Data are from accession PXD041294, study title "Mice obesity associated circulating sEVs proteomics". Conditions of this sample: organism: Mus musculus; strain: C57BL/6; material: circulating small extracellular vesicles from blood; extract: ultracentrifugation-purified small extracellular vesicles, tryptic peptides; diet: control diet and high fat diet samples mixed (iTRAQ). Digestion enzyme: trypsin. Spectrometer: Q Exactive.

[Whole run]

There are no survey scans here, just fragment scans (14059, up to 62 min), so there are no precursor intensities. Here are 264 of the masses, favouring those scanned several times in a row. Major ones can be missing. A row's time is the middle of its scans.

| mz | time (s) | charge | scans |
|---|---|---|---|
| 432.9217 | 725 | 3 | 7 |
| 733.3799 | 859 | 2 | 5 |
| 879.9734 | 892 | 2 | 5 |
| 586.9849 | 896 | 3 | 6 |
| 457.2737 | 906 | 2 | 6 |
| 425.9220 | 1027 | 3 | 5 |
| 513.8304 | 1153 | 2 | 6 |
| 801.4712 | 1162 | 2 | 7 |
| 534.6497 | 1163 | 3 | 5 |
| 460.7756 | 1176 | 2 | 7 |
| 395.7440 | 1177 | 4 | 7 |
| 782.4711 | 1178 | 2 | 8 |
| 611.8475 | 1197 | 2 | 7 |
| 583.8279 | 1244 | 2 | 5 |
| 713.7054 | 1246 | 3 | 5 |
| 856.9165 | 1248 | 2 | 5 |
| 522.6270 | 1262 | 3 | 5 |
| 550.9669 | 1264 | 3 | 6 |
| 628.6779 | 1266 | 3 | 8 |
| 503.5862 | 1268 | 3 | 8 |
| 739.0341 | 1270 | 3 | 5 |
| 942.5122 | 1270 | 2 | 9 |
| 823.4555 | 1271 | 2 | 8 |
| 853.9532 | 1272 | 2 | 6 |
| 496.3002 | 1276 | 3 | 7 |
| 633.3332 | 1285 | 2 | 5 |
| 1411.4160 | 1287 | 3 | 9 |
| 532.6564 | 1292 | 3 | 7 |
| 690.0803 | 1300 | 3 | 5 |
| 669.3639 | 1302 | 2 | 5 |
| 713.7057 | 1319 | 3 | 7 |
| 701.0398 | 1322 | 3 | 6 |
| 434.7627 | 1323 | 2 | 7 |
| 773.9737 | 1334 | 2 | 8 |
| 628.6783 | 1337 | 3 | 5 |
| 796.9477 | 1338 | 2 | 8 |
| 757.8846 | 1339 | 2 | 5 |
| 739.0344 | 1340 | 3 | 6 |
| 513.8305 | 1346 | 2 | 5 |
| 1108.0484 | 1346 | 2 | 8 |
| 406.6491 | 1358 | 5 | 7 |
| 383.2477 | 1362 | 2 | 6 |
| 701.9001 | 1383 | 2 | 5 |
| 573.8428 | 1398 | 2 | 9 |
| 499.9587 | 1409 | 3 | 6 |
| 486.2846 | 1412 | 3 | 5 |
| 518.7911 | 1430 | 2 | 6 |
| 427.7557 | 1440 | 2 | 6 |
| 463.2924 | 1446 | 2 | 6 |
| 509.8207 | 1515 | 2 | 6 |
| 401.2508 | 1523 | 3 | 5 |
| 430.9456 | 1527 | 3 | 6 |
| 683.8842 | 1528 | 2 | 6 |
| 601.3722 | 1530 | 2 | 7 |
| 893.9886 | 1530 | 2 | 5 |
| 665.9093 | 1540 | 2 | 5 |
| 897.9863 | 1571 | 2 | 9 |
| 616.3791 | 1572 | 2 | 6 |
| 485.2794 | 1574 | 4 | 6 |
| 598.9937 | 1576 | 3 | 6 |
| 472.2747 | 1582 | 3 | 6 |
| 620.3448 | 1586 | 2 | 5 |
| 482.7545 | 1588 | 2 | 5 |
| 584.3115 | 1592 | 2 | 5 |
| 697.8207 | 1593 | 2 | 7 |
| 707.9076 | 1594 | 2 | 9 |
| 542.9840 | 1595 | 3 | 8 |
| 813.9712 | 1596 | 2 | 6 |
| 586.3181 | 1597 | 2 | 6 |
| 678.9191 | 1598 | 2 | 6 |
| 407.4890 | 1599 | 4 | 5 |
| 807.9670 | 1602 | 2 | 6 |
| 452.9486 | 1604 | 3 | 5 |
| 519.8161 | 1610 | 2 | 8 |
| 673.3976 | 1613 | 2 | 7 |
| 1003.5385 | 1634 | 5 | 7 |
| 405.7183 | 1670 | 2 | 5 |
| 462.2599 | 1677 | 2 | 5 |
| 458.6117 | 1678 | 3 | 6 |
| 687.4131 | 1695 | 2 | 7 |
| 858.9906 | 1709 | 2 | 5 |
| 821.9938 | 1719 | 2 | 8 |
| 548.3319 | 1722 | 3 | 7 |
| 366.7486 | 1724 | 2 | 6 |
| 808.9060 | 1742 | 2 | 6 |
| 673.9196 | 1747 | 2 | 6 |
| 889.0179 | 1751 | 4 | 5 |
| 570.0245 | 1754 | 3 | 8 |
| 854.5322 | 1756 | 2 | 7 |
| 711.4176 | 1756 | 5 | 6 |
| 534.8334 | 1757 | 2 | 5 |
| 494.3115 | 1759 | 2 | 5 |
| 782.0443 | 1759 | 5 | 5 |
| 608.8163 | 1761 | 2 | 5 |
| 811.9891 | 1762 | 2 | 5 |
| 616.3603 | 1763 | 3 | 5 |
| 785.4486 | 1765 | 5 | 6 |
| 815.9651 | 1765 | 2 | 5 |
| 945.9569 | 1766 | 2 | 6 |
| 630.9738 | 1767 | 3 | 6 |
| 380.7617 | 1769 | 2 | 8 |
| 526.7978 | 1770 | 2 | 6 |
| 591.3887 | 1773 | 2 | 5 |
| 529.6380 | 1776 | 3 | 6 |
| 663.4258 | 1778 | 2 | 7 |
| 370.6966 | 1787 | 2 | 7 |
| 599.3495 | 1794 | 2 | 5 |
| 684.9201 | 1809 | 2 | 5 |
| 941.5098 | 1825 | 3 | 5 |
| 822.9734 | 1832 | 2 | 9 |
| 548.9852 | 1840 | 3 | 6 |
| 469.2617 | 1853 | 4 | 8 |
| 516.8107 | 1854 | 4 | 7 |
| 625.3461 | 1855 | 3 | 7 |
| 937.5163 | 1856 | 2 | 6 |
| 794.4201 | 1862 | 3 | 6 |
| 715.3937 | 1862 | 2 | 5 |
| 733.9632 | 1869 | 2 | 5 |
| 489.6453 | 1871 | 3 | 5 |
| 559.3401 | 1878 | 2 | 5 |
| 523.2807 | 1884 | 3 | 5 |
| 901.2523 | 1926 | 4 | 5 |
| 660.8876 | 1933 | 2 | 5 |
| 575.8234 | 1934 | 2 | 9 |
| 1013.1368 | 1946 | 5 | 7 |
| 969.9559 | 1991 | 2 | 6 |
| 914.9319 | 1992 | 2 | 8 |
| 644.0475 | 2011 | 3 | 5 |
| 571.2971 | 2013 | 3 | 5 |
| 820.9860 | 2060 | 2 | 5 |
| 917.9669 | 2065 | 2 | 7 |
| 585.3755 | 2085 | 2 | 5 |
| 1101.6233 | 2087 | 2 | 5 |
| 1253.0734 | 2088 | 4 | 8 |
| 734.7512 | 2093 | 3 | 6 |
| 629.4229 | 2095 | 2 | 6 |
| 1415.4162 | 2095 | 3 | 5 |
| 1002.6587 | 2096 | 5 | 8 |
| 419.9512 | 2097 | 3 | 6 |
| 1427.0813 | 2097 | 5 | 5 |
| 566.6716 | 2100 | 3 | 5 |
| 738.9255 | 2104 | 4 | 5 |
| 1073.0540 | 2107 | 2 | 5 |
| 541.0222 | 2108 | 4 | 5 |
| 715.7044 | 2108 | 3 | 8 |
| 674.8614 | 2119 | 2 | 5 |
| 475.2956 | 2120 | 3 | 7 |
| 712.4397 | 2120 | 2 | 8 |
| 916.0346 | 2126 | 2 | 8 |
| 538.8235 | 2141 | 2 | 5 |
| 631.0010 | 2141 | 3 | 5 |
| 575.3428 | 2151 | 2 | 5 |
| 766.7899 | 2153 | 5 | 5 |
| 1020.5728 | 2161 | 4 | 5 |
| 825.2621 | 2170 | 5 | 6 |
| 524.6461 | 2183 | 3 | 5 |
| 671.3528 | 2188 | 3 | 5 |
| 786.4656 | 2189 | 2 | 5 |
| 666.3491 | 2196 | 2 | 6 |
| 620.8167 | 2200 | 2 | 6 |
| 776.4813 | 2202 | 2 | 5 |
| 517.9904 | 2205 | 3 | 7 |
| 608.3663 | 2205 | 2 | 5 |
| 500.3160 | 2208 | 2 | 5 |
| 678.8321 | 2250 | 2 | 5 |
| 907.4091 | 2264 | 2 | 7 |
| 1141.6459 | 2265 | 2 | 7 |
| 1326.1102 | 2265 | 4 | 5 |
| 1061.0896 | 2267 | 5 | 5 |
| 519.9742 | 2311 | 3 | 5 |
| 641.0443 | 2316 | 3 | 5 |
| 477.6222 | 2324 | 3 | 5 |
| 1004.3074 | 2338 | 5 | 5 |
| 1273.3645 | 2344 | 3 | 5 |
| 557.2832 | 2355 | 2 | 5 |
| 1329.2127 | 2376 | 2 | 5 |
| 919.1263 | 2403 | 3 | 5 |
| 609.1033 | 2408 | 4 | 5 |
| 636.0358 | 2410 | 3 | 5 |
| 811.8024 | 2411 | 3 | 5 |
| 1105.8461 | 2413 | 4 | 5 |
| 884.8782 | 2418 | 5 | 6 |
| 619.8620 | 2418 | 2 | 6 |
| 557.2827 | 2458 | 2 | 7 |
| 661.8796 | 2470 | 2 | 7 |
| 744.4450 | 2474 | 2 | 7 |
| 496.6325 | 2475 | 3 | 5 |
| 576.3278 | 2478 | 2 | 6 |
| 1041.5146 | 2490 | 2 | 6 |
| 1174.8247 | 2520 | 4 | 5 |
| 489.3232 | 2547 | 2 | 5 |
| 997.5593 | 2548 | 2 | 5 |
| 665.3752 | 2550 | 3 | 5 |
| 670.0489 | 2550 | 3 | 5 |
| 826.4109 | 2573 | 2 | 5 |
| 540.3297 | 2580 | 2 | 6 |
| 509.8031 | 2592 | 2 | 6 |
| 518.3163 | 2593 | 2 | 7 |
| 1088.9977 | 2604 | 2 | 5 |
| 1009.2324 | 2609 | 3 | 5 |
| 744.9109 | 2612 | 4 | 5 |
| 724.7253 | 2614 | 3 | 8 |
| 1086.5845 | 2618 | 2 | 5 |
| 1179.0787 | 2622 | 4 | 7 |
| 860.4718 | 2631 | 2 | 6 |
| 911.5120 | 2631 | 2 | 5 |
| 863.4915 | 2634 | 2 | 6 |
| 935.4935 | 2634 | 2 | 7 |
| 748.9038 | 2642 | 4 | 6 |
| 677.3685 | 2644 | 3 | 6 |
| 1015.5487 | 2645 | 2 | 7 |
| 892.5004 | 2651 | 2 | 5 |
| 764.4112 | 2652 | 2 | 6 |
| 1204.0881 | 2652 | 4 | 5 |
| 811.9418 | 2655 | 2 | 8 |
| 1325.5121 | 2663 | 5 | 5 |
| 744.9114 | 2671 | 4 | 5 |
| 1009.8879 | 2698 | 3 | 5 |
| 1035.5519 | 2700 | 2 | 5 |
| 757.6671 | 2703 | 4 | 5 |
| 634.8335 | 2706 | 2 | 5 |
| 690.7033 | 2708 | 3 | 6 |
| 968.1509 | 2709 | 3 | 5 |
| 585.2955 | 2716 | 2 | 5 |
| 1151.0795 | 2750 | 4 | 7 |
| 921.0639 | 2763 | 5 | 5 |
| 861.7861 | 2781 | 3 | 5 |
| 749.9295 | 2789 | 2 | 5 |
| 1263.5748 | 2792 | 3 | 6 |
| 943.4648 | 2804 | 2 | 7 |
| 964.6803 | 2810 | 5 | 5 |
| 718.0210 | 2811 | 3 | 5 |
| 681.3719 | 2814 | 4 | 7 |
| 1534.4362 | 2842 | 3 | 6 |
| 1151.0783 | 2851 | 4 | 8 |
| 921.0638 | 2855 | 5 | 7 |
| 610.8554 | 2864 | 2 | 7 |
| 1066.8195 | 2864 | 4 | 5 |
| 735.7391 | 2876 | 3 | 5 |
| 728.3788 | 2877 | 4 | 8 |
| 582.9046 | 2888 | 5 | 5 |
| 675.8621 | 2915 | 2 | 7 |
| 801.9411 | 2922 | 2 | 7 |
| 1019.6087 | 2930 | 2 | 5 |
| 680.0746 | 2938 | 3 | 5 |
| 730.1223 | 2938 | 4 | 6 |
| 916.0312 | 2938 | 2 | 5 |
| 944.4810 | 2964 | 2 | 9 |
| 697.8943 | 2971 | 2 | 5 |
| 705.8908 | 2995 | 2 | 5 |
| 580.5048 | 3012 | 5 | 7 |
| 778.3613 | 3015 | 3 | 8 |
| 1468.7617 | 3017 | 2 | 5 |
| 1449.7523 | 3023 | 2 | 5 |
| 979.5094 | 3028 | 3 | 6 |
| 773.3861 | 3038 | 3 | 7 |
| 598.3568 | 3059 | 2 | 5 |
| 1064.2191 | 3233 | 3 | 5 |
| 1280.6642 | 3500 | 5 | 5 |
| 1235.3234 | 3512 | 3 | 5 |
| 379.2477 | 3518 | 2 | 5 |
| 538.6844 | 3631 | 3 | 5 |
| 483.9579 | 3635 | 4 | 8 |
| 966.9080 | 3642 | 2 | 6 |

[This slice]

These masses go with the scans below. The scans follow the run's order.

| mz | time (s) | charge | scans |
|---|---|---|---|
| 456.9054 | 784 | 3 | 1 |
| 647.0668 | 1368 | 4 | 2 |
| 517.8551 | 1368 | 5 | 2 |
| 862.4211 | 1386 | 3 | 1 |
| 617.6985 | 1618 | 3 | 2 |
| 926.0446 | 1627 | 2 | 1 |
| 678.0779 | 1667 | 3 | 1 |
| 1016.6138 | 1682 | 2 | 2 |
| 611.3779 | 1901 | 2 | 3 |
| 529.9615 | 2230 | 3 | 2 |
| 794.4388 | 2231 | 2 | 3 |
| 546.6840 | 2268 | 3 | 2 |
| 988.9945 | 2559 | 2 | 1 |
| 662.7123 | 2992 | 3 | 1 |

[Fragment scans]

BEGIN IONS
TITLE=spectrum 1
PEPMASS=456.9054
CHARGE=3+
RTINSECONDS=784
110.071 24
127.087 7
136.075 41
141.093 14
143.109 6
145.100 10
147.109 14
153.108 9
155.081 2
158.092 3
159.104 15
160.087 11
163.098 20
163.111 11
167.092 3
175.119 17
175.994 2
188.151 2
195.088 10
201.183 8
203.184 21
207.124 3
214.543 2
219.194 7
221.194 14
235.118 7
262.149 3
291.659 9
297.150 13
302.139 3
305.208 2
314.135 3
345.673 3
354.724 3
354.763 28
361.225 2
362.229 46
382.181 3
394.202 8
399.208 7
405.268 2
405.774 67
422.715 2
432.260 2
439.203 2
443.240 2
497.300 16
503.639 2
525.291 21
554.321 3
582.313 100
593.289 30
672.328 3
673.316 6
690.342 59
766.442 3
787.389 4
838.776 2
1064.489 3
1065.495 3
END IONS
Assignment: (itraq8)-GYGPPHGHSR
Certainty: secure
Interpreted peaks:
ion	m/z
H immonium	110.071
internal GP-CO	127.087
Y immonium	136.075
internal GP	155.081
y(1)-NH3	158.092
internal HG-CO	167.092
y(1)	175.119
internal HG	195.088
internal PH-CO	207.124
internal PH	235.118
y(2)	262.149
y(5) 2+	297.150
y(6) 2+	345.673
b(1)	362.229
y(3)-NH3	382.181
y(7) 2+	394.202
y(3)	399.208
y(8) 2+	422.715
y(4)-NH3	439.203
a(2)	497.300
b(2)	525.291
a(3)	554.321
b(3)	582.313
y(5)	593.289
y(6)-H2O	672.328
y(6)-NH3	673.316
y(6)	690.342
y(7)	787.389

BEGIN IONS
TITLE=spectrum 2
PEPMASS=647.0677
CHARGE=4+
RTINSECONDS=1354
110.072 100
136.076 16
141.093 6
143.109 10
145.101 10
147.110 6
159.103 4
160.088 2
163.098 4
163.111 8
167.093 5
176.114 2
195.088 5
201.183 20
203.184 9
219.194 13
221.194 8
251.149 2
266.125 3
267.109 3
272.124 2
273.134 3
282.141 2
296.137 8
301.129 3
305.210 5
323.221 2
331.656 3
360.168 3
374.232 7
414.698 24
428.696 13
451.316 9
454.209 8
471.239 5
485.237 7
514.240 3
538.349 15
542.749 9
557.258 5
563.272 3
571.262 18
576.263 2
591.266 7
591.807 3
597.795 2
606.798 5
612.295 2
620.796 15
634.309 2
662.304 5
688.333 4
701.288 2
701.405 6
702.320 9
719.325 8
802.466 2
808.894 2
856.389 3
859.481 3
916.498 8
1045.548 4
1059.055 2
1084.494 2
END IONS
Assignment: [+304.2054]-C[+45.9877]HAGHLN[+0.9840]GVYHQ[+0.9840]GGTYSK[+304.2054]
Certainty: probable
Interpreted peaks:
ion	m/z
H immonium	110.072
Y immonium	136.076
internal GH-CO	167.093
internal GH	195.088
internal HL	251.149
internal HAG	266.125
internal HQ[+0.9840]	267.109
internal N[+0.9840]GV	272.124
internal YH-CO	273.134
b(2) 2+	296.137
internal YH	301.129
cleaved tag	305.210
b(3) 2+	331.656
b(4) 2+	360.168
b(5) 2+	428.696
y(1)	451.316
b(1)	454.209
b(6) 2+	485.237
b(11) 3+	514.240
y(2)	538.349
b(7) 2+	542.749
b(12) 3+	557.258
a(2)	563.272
b(8) 2+	571.262
b(13) 3+	576.263
b(2)	591.266
y(8) 2+	591.807
b(9) 2+	620.796
a(3)	634.309
b(3)	662.304
y(3)	701.405
b(10) 2+	702.320
b(4)	719.325
y(4)	802.466
y(12) 2+	808.894
b(5)	856.389
y(5)	859.481
y(6)	916.498
y(7)	1045.548
b(7)	1084.494

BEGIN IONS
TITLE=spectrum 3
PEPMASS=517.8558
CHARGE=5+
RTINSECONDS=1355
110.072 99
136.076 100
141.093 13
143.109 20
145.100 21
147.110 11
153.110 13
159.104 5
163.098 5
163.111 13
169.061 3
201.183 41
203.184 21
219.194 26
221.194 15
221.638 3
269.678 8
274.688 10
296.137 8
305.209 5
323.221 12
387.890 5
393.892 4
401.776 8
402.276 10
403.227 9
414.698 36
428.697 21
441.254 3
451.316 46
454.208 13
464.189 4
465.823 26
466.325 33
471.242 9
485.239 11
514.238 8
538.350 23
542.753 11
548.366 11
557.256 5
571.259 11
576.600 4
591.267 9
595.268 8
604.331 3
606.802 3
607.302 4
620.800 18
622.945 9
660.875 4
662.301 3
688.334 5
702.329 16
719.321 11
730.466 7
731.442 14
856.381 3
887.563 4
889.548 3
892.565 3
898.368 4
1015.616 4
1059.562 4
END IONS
Assignment: [+304.2054]-C[+45.9877]HAGHLN[+0.9840]GVYHQGGTYSK[+304.2054] as its M+1 isotope
Certainty: uncertain
Next best: [+304.2054]-C[+45.9877]HAGHLN[+0.9840]GVYHQ[+0.9840]GGTYSK[+304.2054] (outside chance)
Either deamidation, or the instrument picked a heavier isotope.
Interpreted peaks, assuming the first:
ion	m/z
H immonium	110.072
Y immonium	136.076
y(2) 2+	269.678
b(2) 2+	296.137
cleaved tag	305.209
b(5) 2+	428.697
y(1)	451.316
b(1)	454.208
b(6) 2+	485.239
b(11) 3+	514.238
y(2)	538.350
b(7) 2+	542.753
b(8) 2+	571.259
b(2)	591.267
b(9) 2+	620.800
b(3)	662.301
b(10) 2+	702.329
b(4)	719.321
b(5)	856.381

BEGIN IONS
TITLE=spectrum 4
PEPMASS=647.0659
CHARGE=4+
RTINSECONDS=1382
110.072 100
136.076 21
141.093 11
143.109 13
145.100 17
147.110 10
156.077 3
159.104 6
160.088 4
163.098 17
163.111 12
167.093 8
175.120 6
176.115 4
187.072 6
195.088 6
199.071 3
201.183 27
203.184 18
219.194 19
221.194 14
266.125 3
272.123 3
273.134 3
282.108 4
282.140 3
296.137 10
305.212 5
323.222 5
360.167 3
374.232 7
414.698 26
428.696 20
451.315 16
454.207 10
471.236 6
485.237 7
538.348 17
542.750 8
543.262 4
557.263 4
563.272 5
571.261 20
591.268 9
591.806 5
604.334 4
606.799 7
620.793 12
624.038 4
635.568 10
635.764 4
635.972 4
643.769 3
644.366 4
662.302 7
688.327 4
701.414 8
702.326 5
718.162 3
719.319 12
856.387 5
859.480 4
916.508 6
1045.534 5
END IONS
The same precursor as scan 2 and at about the same time. Shared peaks include scan 2's b(12) 3+, y(1), y(2), y(3), y(5), y(6), y(7) and y(8) 2+.
Assignment: [+304.2054]-C[+45.9877]HAGHLN[+0.9840]GVYHQ[+0.9840]GGTYSK[+304.2054]
Certainty: probable
Interpreted peaks:
ion	m/z
H immonium	110.072
Y immonium	136.076
internal GH-CO	167.093
internal Q[+0.9840]G	187.072
internal GH	195.088
internal HAG	266.125
internal N[+0.9840]GV	272.123
b(2) 2+	296.137
cleaved tag	305.212
b(4) 2+	360.167
b(5) 2+	428.696
y(1)	451.315
b(1)	454.207
b(6) 2+	485.237
y(2)	538.348
b(7) 2+	542.750
b(12) 3+	557.263
a(2)	563.272
b(8) 2+	571.261
b(2)	591.268
y(8) 2+	591.806
b(9) 2+	620.793
b(3)	662.302
y(3)	701.414
b(10) 2+	702.326
b(4)	719.319
b(5)	856.387
y(5)	859.480
y(6)	916.508
y(7)	1045.534

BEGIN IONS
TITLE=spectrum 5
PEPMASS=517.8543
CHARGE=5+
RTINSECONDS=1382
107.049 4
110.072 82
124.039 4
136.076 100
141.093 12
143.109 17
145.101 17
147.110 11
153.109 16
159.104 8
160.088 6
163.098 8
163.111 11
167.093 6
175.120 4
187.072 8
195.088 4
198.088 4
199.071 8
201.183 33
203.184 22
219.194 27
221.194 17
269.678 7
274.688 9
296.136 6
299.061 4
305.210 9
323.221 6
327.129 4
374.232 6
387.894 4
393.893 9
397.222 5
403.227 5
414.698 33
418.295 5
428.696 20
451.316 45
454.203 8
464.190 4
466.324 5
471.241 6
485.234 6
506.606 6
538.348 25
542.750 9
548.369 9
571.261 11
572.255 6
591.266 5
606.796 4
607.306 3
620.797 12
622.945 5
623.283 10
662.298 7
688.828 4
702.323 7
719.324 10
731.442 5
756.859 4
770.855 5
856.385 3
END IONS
Same neutral mass as scan 4, in a different charge state and at about the same time. Recurring here: scan 4's b(5) 2+, b(6) 2+, b(7) 2+, b(8) 2+, b(9) 2+, b(10) 2+, y(1) and y(2).
Assignment: [+304.2054]-C[+45.9877]HAGHLN[+0.9840]GVYHQ[+0.9840]GGTYSK[+304.2054]
Certainty: uncertain
Next best: [+304.2054]-C[+45.9877]HAGHLN[+0.9840]GVYHQGGTYSK[+304.2054] as its M+1 isotope (outside chance)
Either deamidation, or the instrument picked a heavier isotope.
Interpreted peaks, assuming the first:
ion	m/z
H immonium	110.072
Y immonium	136.076
internal GH-CO	167.093
internal Q[+0.9840]G	187.072
internal GH	195.088
y(2) 2+	269.678
b(2) 2+	296.136
cleaved tag	305.210
b(5) 2+	428.696
y(1)	451.316
b(1)	454.203
b(6) 2+	485.234
y(2)	538.348
b(7) 2+	542.750
b(8) 2+	571.261
b(2)	591.266
b(9) 2+	620.797
b(3)	662.298
b(10) 2+	702.323
b(4)	719.324
b(11) 2+	770.855
b(5)	856.385

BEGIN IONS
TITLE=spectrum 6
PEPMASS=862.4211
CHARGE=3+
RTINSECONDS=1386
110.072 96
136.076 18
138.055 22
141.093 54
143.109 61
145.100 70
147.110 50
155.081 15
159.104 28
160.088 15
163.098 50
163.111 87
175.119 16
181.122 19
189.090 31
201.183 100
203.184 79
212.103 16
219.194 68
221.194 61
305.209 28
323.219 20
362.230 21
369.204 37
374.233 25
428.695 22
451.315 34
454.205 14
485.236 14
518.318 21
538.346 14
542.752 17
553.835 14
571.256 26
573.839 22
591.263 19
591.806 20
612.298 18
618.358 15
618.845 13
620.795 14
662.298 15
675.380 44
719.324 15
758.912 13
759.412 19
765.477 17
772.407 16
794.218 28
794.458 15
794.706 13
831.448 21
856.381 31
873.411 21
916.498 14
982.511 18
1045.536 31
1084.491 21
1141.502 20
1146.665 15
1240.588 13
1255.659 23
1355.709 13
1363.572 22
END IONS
The same neutral mass as scan 2, at another charge. Recurring here: scan 2's b(7) 2+, b(8) 2+, b(9) 2+, y(1), y(2), y(6), y(7) and y(8) 2+.
Assignment: [+304.2054]-C[+45.9877]HAGHLN[+0.9840]GVYHQ[+0.9840]GGTYSK[+304.2054]
Certainty: probable
Interpreted peaks:
ion	m/z
H immonium	110.072
Y immonium	136.076
cleaved tag	305.209
b(5) 2+	428.695
y(1)	451.315
b(1)	454.205
b(6) 2+	485.236
y(2)	538.346
b(7) 2+	542.752
b(8) 2+	571.256
b(2)	591.263
y(8) 2+	591.806
b(9) 2+	620.795
b(3)	662.298
b(4)	719.324
b(5)	856.381
y(6)	916.498
y(7)	1045.536
b(7)	1084.491
b(8)	1141.502
b(9)	1240.588

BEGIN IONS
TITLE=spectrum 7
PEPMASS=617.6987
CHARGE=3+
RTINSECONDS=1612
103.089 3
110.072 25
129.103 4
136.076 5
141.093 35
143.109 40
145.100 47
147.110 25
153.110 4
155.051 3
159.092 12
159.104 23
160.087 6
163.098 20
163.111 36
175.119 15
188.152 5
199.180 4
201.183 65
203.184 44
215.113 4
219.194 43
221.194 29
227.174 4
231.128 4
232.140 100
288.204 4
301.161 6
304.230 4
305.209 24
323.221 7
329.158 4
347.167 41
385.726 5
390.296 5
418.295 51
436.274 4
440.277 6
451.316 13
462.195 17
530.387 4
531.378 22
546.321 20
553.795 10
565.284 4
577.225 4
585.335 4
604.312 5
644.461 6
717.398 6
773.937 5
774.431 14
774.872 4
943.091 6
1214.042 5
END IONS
Assignment: (itraq8)-ILITPK(itraq8)DDN(deam)GR
Certainty: secure
Interpreted peaks:
ion	m/z
y(1)	175.119
y(2)-NH3	215.113
y(2)	232.140
y(3)-H2O	329.158
y(3)	347.167
a(1)	390.296
b(1)	418.295
y(4)	462.195
b(2)	531.378
y(7) 2+	553.795
y(5)	577.225
y(8) 2+	604.312
b(3)	644.461
y(10) 2+	717.398

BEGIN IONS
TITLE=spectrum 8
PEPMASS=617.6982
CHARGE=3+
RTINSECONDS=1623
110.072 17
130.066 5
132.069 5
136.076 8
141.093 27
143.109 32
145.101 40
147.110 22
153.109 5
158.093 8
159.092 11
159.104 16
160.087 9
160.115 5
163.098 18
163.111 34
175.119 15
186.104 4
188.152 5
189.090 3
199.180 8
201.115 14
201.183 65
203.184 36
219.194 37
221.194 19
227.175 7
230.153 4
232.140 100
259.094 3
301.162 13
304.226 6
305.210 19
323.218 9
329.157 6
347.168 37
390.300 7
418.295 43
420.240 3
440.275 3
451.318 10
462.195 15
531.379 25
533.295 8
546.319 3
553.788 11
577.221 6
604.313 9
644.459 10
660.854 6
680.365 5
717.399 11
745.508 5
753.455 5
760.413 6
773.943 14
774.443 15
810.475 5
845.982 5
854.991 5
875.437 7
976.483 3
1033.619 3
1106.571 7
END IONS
Same precursor as scan 7 and at about the same time. Recurring here: that scan's y(1), y(2), y(3), y(4), y(5), y(7) 2+, y(8) 2+ and y(10) 2+.
Assignment: (itraq8)-ILITPK(itraq8)DDN(deam)GR
Certainty: secure
Interpreted peaks:
ion	m/z
y(1)-NH3	158.093
y(1)	175.119
y(2)	232.140
cleaved tag	305.210
y(3)-H2O	329.157
y(3)	347.168
a(1)	390.300
b(1)	418.295
y(4)	462.195
b(2)	531.379
y(7) 2+	553.788
y(5)	577.221
y(8) 2+	604.313
b(3)	644.459
y(9) 2+	660.854
y(10) 2+	717.399
b(4)	745.508
internal PK(itraq8)DD	760.413
b(9) 2+	810.475
internal PK(itraq8)DDN(deam)	875.437
y(7)	1106.571

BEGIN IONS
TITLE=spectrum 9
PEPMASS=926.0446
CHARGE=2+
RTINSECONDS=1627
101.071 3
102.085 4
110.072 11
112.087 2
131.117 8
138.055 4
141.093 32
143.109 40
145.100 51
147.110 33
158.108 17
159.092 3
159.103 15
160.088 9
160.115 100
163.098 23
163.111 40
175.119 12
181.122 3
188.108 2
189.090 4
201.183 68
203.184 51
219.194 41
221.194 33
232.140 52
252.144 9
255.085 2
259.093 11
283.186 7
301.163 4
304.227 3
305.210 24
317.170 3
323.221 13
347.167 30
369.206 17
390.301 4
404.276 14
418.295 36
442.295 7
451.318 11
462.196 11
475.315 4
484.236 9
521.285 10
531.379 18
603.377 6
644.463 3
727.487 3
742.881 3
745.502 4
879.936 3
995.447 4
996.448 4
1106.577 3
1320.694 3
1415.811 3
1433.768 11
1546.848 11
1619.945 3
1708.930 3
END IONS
Same neutral mass as scan 7, at another charge and at about the same time. The peaks in common include scan 7's b(1), b(2), b(3), y(1), y(2), y(3) and y(4).
Assignment: (itraq8)-ILITPK(itraq8)DDN(deam)GR
Certainty: secure
Interpreted peaks:
ion	m/z
R-NH3 immonium	112.087
y(1)	175.119
y(2)	232.140
cleaved tag	305.210
y(3)	347.167
a(1)	390.301
b(1)	418.295
y(4)	462.196
b(2)	531.379
b(3)	644.463
b(4)	745.502
y(7)	1106.577
y(9)	1320.694
b(9)	1619.945

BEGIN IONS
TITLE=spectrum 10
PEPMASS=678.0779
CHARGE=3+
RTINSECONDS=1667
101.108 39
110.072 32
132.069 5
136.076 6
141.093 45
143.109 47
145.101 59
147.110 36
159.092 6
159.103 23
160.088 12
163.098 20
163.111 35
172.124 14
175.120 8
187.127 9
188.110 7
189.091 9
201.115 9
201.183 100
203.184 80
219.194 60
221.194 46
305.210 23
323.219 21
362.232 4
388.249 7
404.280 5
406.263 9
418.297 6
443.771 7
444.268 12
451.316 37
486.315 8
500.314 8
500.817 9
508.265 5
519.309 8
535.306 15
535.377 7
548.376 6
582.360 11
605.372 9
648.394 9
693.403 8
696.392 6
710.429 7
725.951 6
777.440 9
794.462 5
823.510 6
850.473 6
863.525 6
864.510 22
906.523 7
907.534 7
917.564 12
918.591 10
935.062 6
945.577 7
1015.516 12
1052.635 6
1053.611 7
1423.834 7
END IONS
Assignment: (itraq8)-TEIEK(itraq8)LQMK(itraq8)
Certainty: probable
Interpreted peaks:
ion	m/z
b(1)	406.263
y(1)	451.316
b(2)	535.306
y(2)	582.360
b(5) 2+	605.372
b(3)	648.394
y(3)-NH3	693.403
y(3)	710.429
b(7) 2+	725.951
b(4)	777.440
y(4)	823.510

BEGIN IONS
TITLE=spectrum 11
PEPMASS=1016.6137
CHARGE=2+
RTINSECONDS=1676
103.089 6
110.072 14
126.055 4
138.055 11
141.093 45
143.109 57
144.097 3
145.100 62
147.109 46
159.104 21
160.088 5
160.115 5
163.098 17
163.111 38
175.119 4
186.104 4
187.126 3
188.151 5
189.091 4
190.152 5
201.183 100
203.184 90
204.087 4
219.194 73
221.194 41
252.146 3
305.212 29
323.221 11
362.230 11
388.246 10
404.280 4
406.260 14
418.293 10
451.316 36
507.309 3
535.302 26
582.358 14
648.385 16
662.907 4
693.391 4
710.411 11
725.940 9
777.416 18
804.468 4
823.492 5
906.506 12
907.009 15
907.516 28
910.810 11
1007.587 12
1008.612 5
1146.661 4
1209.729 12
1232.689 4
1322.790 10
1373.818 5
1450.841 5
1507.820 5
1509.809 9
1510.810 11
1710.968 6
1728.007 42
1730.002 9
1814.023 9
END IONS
Same neutral mass as scan 10, in a different charge state and at about the same time. Recurring here: that scan's b(1), b(2), b(3), b(7) 2+, y(1), y(2) and y(4).
Assignment: (itraq8)-TEIEK(itraq8)LQMK(itraq8)
Certainty: secure
Interpreted peaks:
ion	m/z
cleaved tag	305.212
b(1)	406.260
y(1)	451.316
a(2)	507.309
b(2)	535.302
y(2)	582.358
b(3)	648.385
y(3)-NH3	693.391
y(3)	710.411
b(7) 2+	725.940
b(4)	777.416
y(4)	823.492
b(5)	1209.729
b(6)	1322.790

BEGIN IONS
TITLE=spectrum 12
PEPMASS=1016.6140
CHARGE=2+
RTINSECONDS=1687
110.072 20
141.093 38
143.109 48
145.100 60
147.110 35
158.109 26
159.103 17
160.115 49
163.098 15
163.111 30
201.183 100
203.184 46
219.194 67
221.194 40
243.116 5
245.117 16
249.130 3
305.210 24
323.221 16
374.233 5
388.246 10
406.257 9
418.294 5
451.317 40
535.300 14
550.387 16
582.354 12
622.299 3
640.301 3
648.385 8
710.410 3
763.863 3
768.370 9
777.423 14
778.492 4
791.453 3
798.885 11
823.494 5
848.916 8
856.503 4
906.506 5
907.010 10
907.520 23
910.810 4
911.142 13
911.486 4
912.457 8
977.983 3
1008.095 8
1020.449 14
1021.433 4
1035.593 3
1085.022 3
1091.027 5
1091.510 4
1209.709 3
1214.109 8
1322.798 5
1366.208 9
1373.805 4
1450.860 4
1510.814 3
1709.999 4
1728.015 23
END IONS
Same precursor as scan 11 and at about the same time. Shared peaks include that scan's b(3), b(4), b(5), b(6), y(1), y(2), y(3) and y(4).
Assignment: (itraq8)-TEIEK(itraq8)LQMK(itraq8)
Certainty: probable
Interpreted peaks:
ion	m/z
cleaved tag	305.210
b(1)	406.257
y(1)	451.317
b(2)	535.300
y(2)	582.354
b(3)	648.385
y(3)	710.410
b(4)	777.423
b(8) 2+	791.453
y(4)	823.494
precursor-NH3 2+	1008.095
b(5)	1209.709
b(6)	1322.798
b(7)	1450.860

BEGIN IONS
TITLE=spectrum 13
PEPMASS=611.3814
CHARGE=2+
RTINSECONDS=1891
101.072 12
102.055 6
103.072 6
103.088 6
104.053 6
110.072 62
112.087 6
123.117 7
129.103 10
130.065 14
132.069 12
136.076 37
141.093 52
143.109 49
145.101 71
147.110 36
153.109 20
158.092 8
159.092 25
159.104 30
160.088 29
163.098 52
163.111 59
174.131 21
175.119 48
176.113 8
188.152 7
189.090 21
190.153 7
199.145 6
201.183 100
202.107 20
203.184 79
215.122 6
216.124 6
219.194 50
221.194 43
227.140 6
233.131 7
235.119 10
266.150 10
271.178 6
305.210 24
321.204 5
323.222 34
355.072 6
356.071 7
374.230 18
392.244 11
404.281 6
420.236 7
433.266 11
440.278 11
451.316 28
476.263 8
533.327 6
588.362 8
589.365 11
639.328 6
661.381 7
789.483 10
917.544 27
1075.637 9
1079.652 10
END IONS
Assignment: (itraq8)-QTVTSLLR
Certainty: probable
Interpreted peaks:
ion	m/z
Q immonium	101.072
R-NH3 immonium	112.087
y(1)-NH3	158.092
y(1)	175.119
y(2)-NH3	271.178
cleaved tag	305.210
b(1)	433.266
y(5)	589.365
y(7)	789.483

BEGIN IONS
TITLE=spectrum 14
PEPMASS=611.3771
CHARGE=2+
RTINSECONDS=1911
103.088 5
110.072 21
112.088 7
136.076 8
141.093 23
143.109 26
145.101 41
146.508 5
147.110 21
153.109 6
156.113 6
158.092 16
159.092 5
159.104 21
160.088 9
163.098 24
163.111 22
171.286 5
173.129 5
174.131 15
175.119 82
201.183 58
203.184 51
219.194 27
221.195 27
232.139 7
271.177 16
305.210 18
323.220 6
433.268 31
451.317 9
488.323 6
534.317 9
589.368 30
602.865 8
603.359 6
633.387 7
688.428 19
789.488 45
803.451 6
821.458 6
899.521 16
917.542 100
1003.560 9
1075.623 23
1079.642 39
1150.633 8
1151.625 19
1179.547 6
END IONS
The same precursor as scan 13 and at about the same time. Shared peaks include scan 13's b(1), y(1), y(5) and y(7).
Assignment: (itraq8)-QTVTSLLR
Certainty: secure
Interpreted peaks:
ion	m/z
R-NH3 immonium	112.088
y(1)-NH3	158.092
y(1)	175.119
y(2)-NH3	271.177
cleaved tag	305.210
b(1)	433.268
y(4)	488.323
b(2)	534.317
y(5)	589.368
precursor-NH3 2+	602.865
b(3)	633.387
y(6)	688.428
y(7)	789.488
b(5)-H2O	803.451
b(5)	821.458
b(6)-NH3	917.542

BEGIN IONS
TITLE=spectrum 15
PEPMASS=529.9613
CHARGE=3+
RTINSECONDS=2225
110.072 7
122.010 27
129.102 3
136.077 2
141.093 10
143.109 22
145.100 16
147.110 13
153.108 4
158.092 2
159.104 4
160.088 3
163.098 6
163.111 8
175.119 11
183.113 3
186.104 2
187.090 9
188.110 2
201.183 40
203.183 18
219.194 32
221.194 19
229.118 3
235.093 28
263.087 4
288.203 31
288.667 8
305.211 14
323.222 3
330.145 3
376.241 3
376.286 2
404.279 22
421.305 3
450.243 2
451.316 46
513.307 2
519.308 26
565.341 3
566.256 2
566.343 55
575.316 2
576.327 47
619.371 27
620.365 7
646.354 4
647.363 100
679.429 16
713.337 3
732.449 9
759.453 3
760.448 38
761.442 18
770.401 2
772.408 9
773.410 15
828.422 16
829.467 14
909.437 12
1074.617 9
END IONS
Assignment: [+304.2054]-VDGALC[+45.9877]LDK[+304.2054]
Certainty: probable
Interpreted peaks:
ion	m/z
internal LD	229.118
internal LC[+45.9877]-CO	235.093
internal LC[+45.9877]	263.087
cleaved tag	305.211
a(1)	376.286
b(1)	404.279
y(1)	451.316
b(2)	519.308
y(2)	566.343
b(3)	576.327
a(4)	619.371
b(4)	647.363
y(3)	679.429
a(5)	732.449
b(5)	760.448
y(4)	828.422
b(6)	909.437

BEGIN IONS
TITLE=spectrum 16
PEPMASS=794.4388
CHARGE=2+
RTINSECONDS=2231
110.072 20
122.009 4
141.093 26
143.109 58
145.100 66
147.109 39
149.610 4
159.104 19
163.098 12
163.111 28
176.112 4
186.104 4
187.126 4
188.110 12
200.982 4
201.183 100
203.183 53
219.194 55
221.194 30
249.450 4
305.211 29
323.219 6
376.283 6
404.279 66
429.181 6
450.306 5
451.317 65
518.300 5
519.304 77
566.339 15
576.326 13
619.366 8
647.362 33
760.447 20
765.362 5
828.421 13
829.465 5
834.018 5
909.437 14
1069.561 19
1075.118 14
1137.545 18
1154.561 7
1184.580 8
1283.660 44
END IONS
The same neutral mass as scan 15, in a different charge state and at about the same time. Recurring here: that scan's b(2), b(3), b(4), b(5), b(6), y(1), y(2) and y(4).
Assignment: [+304.2054]-VDGALC[+45.9877]LDK[+304.2054]
Certainty: probable
Interpreted peaks:
ion	m/z
cleaved tag	305.211
a(1)	376.283
b(1)	404.279
y(1)	451.317
b(2)	519.304
y(2)	566.339
b(3)	576.326
a(4)	619.366
b(4)	647.362
b(5)	760.447
y(4)	828.421
b(6)	909.437
y(7)	1069.561
b(8)	1137.545
y(8)	1184.580

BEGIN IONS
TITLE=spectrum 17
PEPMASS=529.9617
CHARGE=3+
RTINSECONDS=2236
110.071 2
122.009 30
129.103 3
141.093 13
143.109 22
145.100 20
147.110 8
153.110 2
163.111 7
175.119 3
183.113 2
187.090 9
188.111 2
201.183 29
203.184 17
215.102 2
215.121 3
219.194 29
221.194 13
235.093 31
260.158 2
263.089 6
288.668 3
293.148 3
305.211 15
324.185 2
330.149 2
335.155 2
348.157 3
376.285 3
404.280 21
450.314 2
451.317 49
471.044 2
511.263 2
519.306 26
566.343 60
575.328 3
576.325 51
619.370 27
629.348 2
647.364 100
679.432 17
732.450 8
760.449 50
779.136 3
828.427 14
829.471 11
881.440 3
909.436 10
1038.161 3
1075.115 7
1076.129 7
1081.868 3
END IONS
Same neutral mass as scan 16, in a different charge state and at about the same time. Shared peaks include that scan's b(2), b(3), b(4), b(5), b(6), y(1), y(2) and y(4).
Assignment: [+304.2054]-VDGALC[+45.9877]LDK[+304.2054]
Certainty: probable
Interpreted peaks:
ion	m/z
internal LC[+45.9877]-CO	235.093
internal LC[+45.9877]	263.089
cleaved tag	305.211
a(1)	376.285
b(1)	404.280
y(1)	451.317
b(2)	519.306
y(2)	566.343
b(3)	576.325
a(4)	619.370
b(4)-H2O	629.348
b(4)	647.364
y(3)	679.432
a(5)	732.450
b(5)	760.449
y(4)	828.427
b(6)	909.436

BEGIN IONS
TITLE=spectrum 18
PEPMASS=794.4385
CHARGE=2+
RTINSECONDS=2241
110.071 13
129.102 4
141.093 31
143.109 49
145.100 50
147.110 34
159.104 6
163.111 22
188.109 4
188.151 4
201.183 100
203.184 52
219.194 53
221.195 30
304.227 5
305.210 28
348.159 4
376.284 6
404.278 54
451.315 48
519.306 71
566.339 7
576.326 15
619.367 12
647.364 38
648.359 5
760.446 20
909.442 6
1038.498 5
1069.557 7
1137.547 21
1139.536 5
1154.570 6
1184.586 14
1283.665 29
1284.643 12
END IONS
Same neutral mass as scan 15, in a different charge state and at about the same time. Shared peaks include scan 15's b(1), b(2), b(3), b(4), b(5), b(6), y(1) and y(2).
Assignment: [+304.2054]-VDGALC[+45.9877]LDK[+304.2054]
Certainty: probable
Interpreted peaks:
ion	m/z
cleaved tag	305.210
a(1)	376.284
b(1)	404.278
y(1)	451.315
b(2)	519.306
y(2)	566.339
b(3)	576.326
a(4)	619.367
b(4)	647.364
b(5)	760.446
b(6)	909.442
y(7)	1069.557
b(8)	1137.547
y(8)	1184.586

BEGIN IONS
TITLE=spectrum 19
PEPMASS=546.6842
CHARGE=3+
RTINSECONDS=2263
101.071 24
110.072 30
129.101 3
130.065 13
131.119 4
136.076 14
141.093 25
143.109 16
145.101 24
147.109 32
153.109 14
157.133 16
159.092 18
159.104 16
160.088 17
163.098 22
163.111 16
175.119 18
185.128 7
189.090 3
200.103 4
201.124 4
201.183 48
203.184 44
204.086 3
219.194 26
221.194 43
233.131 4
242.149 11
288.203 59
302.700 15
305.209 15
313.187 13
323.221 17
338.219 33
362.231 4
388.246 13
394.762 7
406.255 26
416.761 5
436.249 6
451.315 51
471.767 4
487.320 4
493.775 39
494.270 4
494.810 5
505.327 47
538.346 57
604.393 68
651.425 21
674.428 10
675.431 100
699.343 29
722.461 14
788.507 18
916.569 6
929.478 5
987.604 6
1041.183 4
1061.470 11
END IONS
Assignment: (itraq8)-TVVALQALSK(itraq8)
Certainty: secure
Interpreted peaks:
ion	m/z
Q immonium	101.071
cleaved tag	305.209
internal ALQ	313.187
b(1)	406.255
y(5)-H2O 2+	416.761
y(1)	451.315
b(2)-H2O	487.320
b(2)	505.327
y(2)	538.346
b(3)	604.393
y(3)	651.425
b(4)	675.431
y(4)	722.461
b(5)	788.507
b(6)	916.569
b(7)	987.604

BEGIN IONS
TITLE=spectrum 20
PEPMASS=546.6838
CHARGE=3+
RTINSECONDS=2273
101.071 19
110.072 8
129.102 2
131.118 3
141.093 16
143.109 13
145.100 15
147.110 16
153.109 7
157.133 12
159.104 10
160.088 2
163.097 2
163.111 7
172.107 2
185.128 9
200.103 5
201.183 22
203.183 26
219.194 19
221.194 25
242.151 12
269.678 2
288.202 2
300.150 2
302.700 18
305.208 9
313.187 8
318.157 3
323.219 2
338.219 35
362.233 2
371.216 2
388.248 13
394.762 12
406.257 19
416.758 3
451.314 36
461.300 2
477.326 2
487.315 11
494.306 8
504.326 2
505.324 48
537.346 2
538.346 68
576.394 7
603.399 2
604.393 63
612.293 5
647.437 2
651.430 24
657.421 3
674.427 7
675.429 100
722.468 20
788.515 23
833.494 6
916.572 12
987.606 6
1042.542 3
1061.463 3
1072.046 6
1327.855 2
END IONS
Same precursor as scan 19 and at about the same time. Shared peaks include scan 19's b(4), b(5), b(6), b(7), y(1), y(2), y(3) and y(4).
Assignment: (itraq8)-TVVALQALSK(itraq8)
Certainty: secure
Interpreted peaks:
ion	m/z
Q immonium	101.071
internal AL-CO	157.133
internal QA-CO	172.107
internal AL	185.128
internal QA	200.103
internal LQ	242.151
y(2) 2+	269.678
cleaved tag	305.208
internal ALQ	313.187
b(1)	406.257
y(5)-H2O 2+	416.758
y(1)	451.314
a(2)	477.326
b(2)-H2O	487.315
b(2)	505.324
y(2)	538.346
a(3)	576.394
b(3)	604.393
a(4)	647.437
y(3)	651.430
b(4)-H2O	657.421
b(4)	675.429
y(4)	722.468
b(5)	788.515
y(5)-NH3	833.494
b(6)	916.572
b(7)	987.606

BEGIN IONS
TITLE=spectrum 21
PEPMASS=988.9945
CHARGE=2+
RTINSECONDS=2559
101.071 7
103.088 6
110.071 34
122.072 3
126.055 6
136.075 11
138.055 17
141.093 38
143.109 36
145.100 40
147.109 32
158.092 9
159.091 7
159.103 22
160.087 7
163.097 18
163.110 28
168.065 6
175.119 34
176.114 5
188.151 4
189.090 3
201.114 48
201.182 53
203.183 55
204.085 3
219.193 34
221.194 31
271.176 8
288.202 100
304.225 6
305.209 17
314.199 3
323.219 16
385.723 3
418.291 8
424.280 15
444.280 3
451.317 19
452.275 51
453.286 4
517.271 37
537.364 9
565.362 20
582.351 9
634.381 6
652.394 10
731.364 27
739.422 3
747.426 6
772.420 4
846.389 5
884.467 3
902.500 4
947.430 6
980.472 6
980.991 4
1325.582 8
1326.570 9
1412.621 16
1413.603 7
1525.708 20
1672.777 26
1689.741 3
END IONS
Assignment: (itraq8)-FLSSYQTDVDNDLR
Certainty: secure
Interpreted peaks:
ion	m/z
Q immonium	101.071
Y immonium	136.075
y(1)-NH3	158.092
y(1)	175.119
y(2)-NH3	271.176
y(2)	288.202
cleaved tag	305.209
a(1)	424.280
b(1)	452.275
y(4)	517.271
a(2)	537.364
b(2)	565.362
b(3)-H2O	634.381
b(3)	652.394
y(6)	731.364
b(4)	739.422
y(7)	846.389
b(5)-H2O	884.467
b(5)	902.500
y(8)	947.430
precursor-NH3 2+	980.472
y(11)	1325.582
y(12)	1412.621
y(13)	1525.708
b(12)-NH3	1672.777

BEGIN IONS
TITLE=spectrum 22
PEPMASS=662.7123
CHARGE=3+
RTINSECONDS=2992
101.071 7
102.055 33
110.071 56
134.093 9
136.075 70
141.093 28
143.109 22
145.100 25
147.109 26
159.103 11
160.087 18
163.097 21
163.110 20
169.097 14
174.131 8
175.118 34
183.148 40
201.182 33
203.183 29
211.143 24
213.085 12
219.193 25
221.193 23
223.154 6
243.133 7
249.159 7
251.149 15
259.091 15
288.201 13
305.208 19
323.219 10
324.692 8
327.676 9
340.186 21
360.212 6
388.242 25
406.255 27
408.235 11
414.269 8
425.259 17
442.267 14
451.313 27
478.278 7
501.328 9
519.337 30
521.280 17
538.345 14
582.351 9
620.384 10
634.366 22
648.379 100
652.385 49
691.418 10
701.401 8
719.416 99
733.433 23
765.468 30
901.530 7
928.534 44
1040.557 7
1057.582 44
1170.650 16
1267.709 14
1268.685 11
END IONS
Assignment: (itraq8)-TLEAPLEYINLHIR
Certainty: secure
Interpreted peaks:
ion	m/z
E immonium	102.055
H immonium	110.071
Y immonium	136.075
internal AP	169.097
y(1)	175.118
internal PL-CO	183.148
internal PL	211.143
internal LH-CO	223.154
internal LE	243.133
internal LH	251.149
y(2)	288.201
internal PLE	340.186
b(1)	406.255
y(3)-NH3	408.235
y(3)	425.259
internal INLH	478.278
b(2)-H2O	501.328
b(2)	519.337
y(4)	538.345
a(3)	620.384
y(10) 2+	634.366
b(3)	648.379
y(5)	652.385
b(4)-H2O	701.401
b(4)	719.416
y(6)	765.468
y(7)	928.534
y(8)-NH3	1040.557
y(8)	1057.582
y(9)	1170.650
y(10)	1267.709

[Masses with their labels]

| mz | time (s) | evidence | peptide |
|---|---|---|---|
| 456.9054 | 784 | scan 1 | (itraq8)-GYGPPHGHSR |
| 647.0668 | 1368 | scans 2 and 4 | [+304.2054]-C[+45.9877]HAGHLN[+0.9840]GVYHQ[+0.9840]GGTYSK[+304.2054] |
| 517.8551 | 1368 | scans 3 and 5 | [+304.2054]-C[+45.9877]HAGHLN[+0.9840]GVYHQGGTYSK[+304.2054] as its M+1 isotope (uncertain) |
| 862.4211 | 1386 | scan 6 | [+304.2054]-C[+45.9877]HAGHLN[+0.9840]GVYHQ[+0.9840]GGTYSK[+304.2054] |
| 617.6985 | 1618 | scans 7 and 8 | (itraq8)-ILITPK(itraq8)DDN(deam)GR |
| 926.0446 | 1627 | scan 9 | (itraq8)-ILITPK(itraq8)DDN(deam)GR |
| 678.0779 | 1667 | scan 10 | (itraq8)-TEIEK(itraq8)LQMK(itraq8) |
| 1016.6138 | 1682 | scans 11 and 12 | (itraq8)-TEIEK(itraq8)LQMK(itraq8) |
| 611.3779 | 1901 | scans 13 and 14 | (itraq8)-QTVTSLLR |
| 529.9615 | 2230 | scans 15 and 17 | [+304.2054]-VDGALC[+45.9877]LDK[+304.2054] |
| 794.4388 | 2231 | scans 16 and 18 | [+304.2054]-VDGALC[+45.9877]LDK[+304.2054] |
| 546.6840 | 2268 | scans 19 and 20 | (itraq8)-TVVALQALSK(itraq8) |
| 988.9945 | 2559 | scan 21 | (itraq8)-FLSSYQTDVDNDLR |
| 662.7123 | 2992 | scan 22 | (itraq8)-TLEAPLEYINLHIR |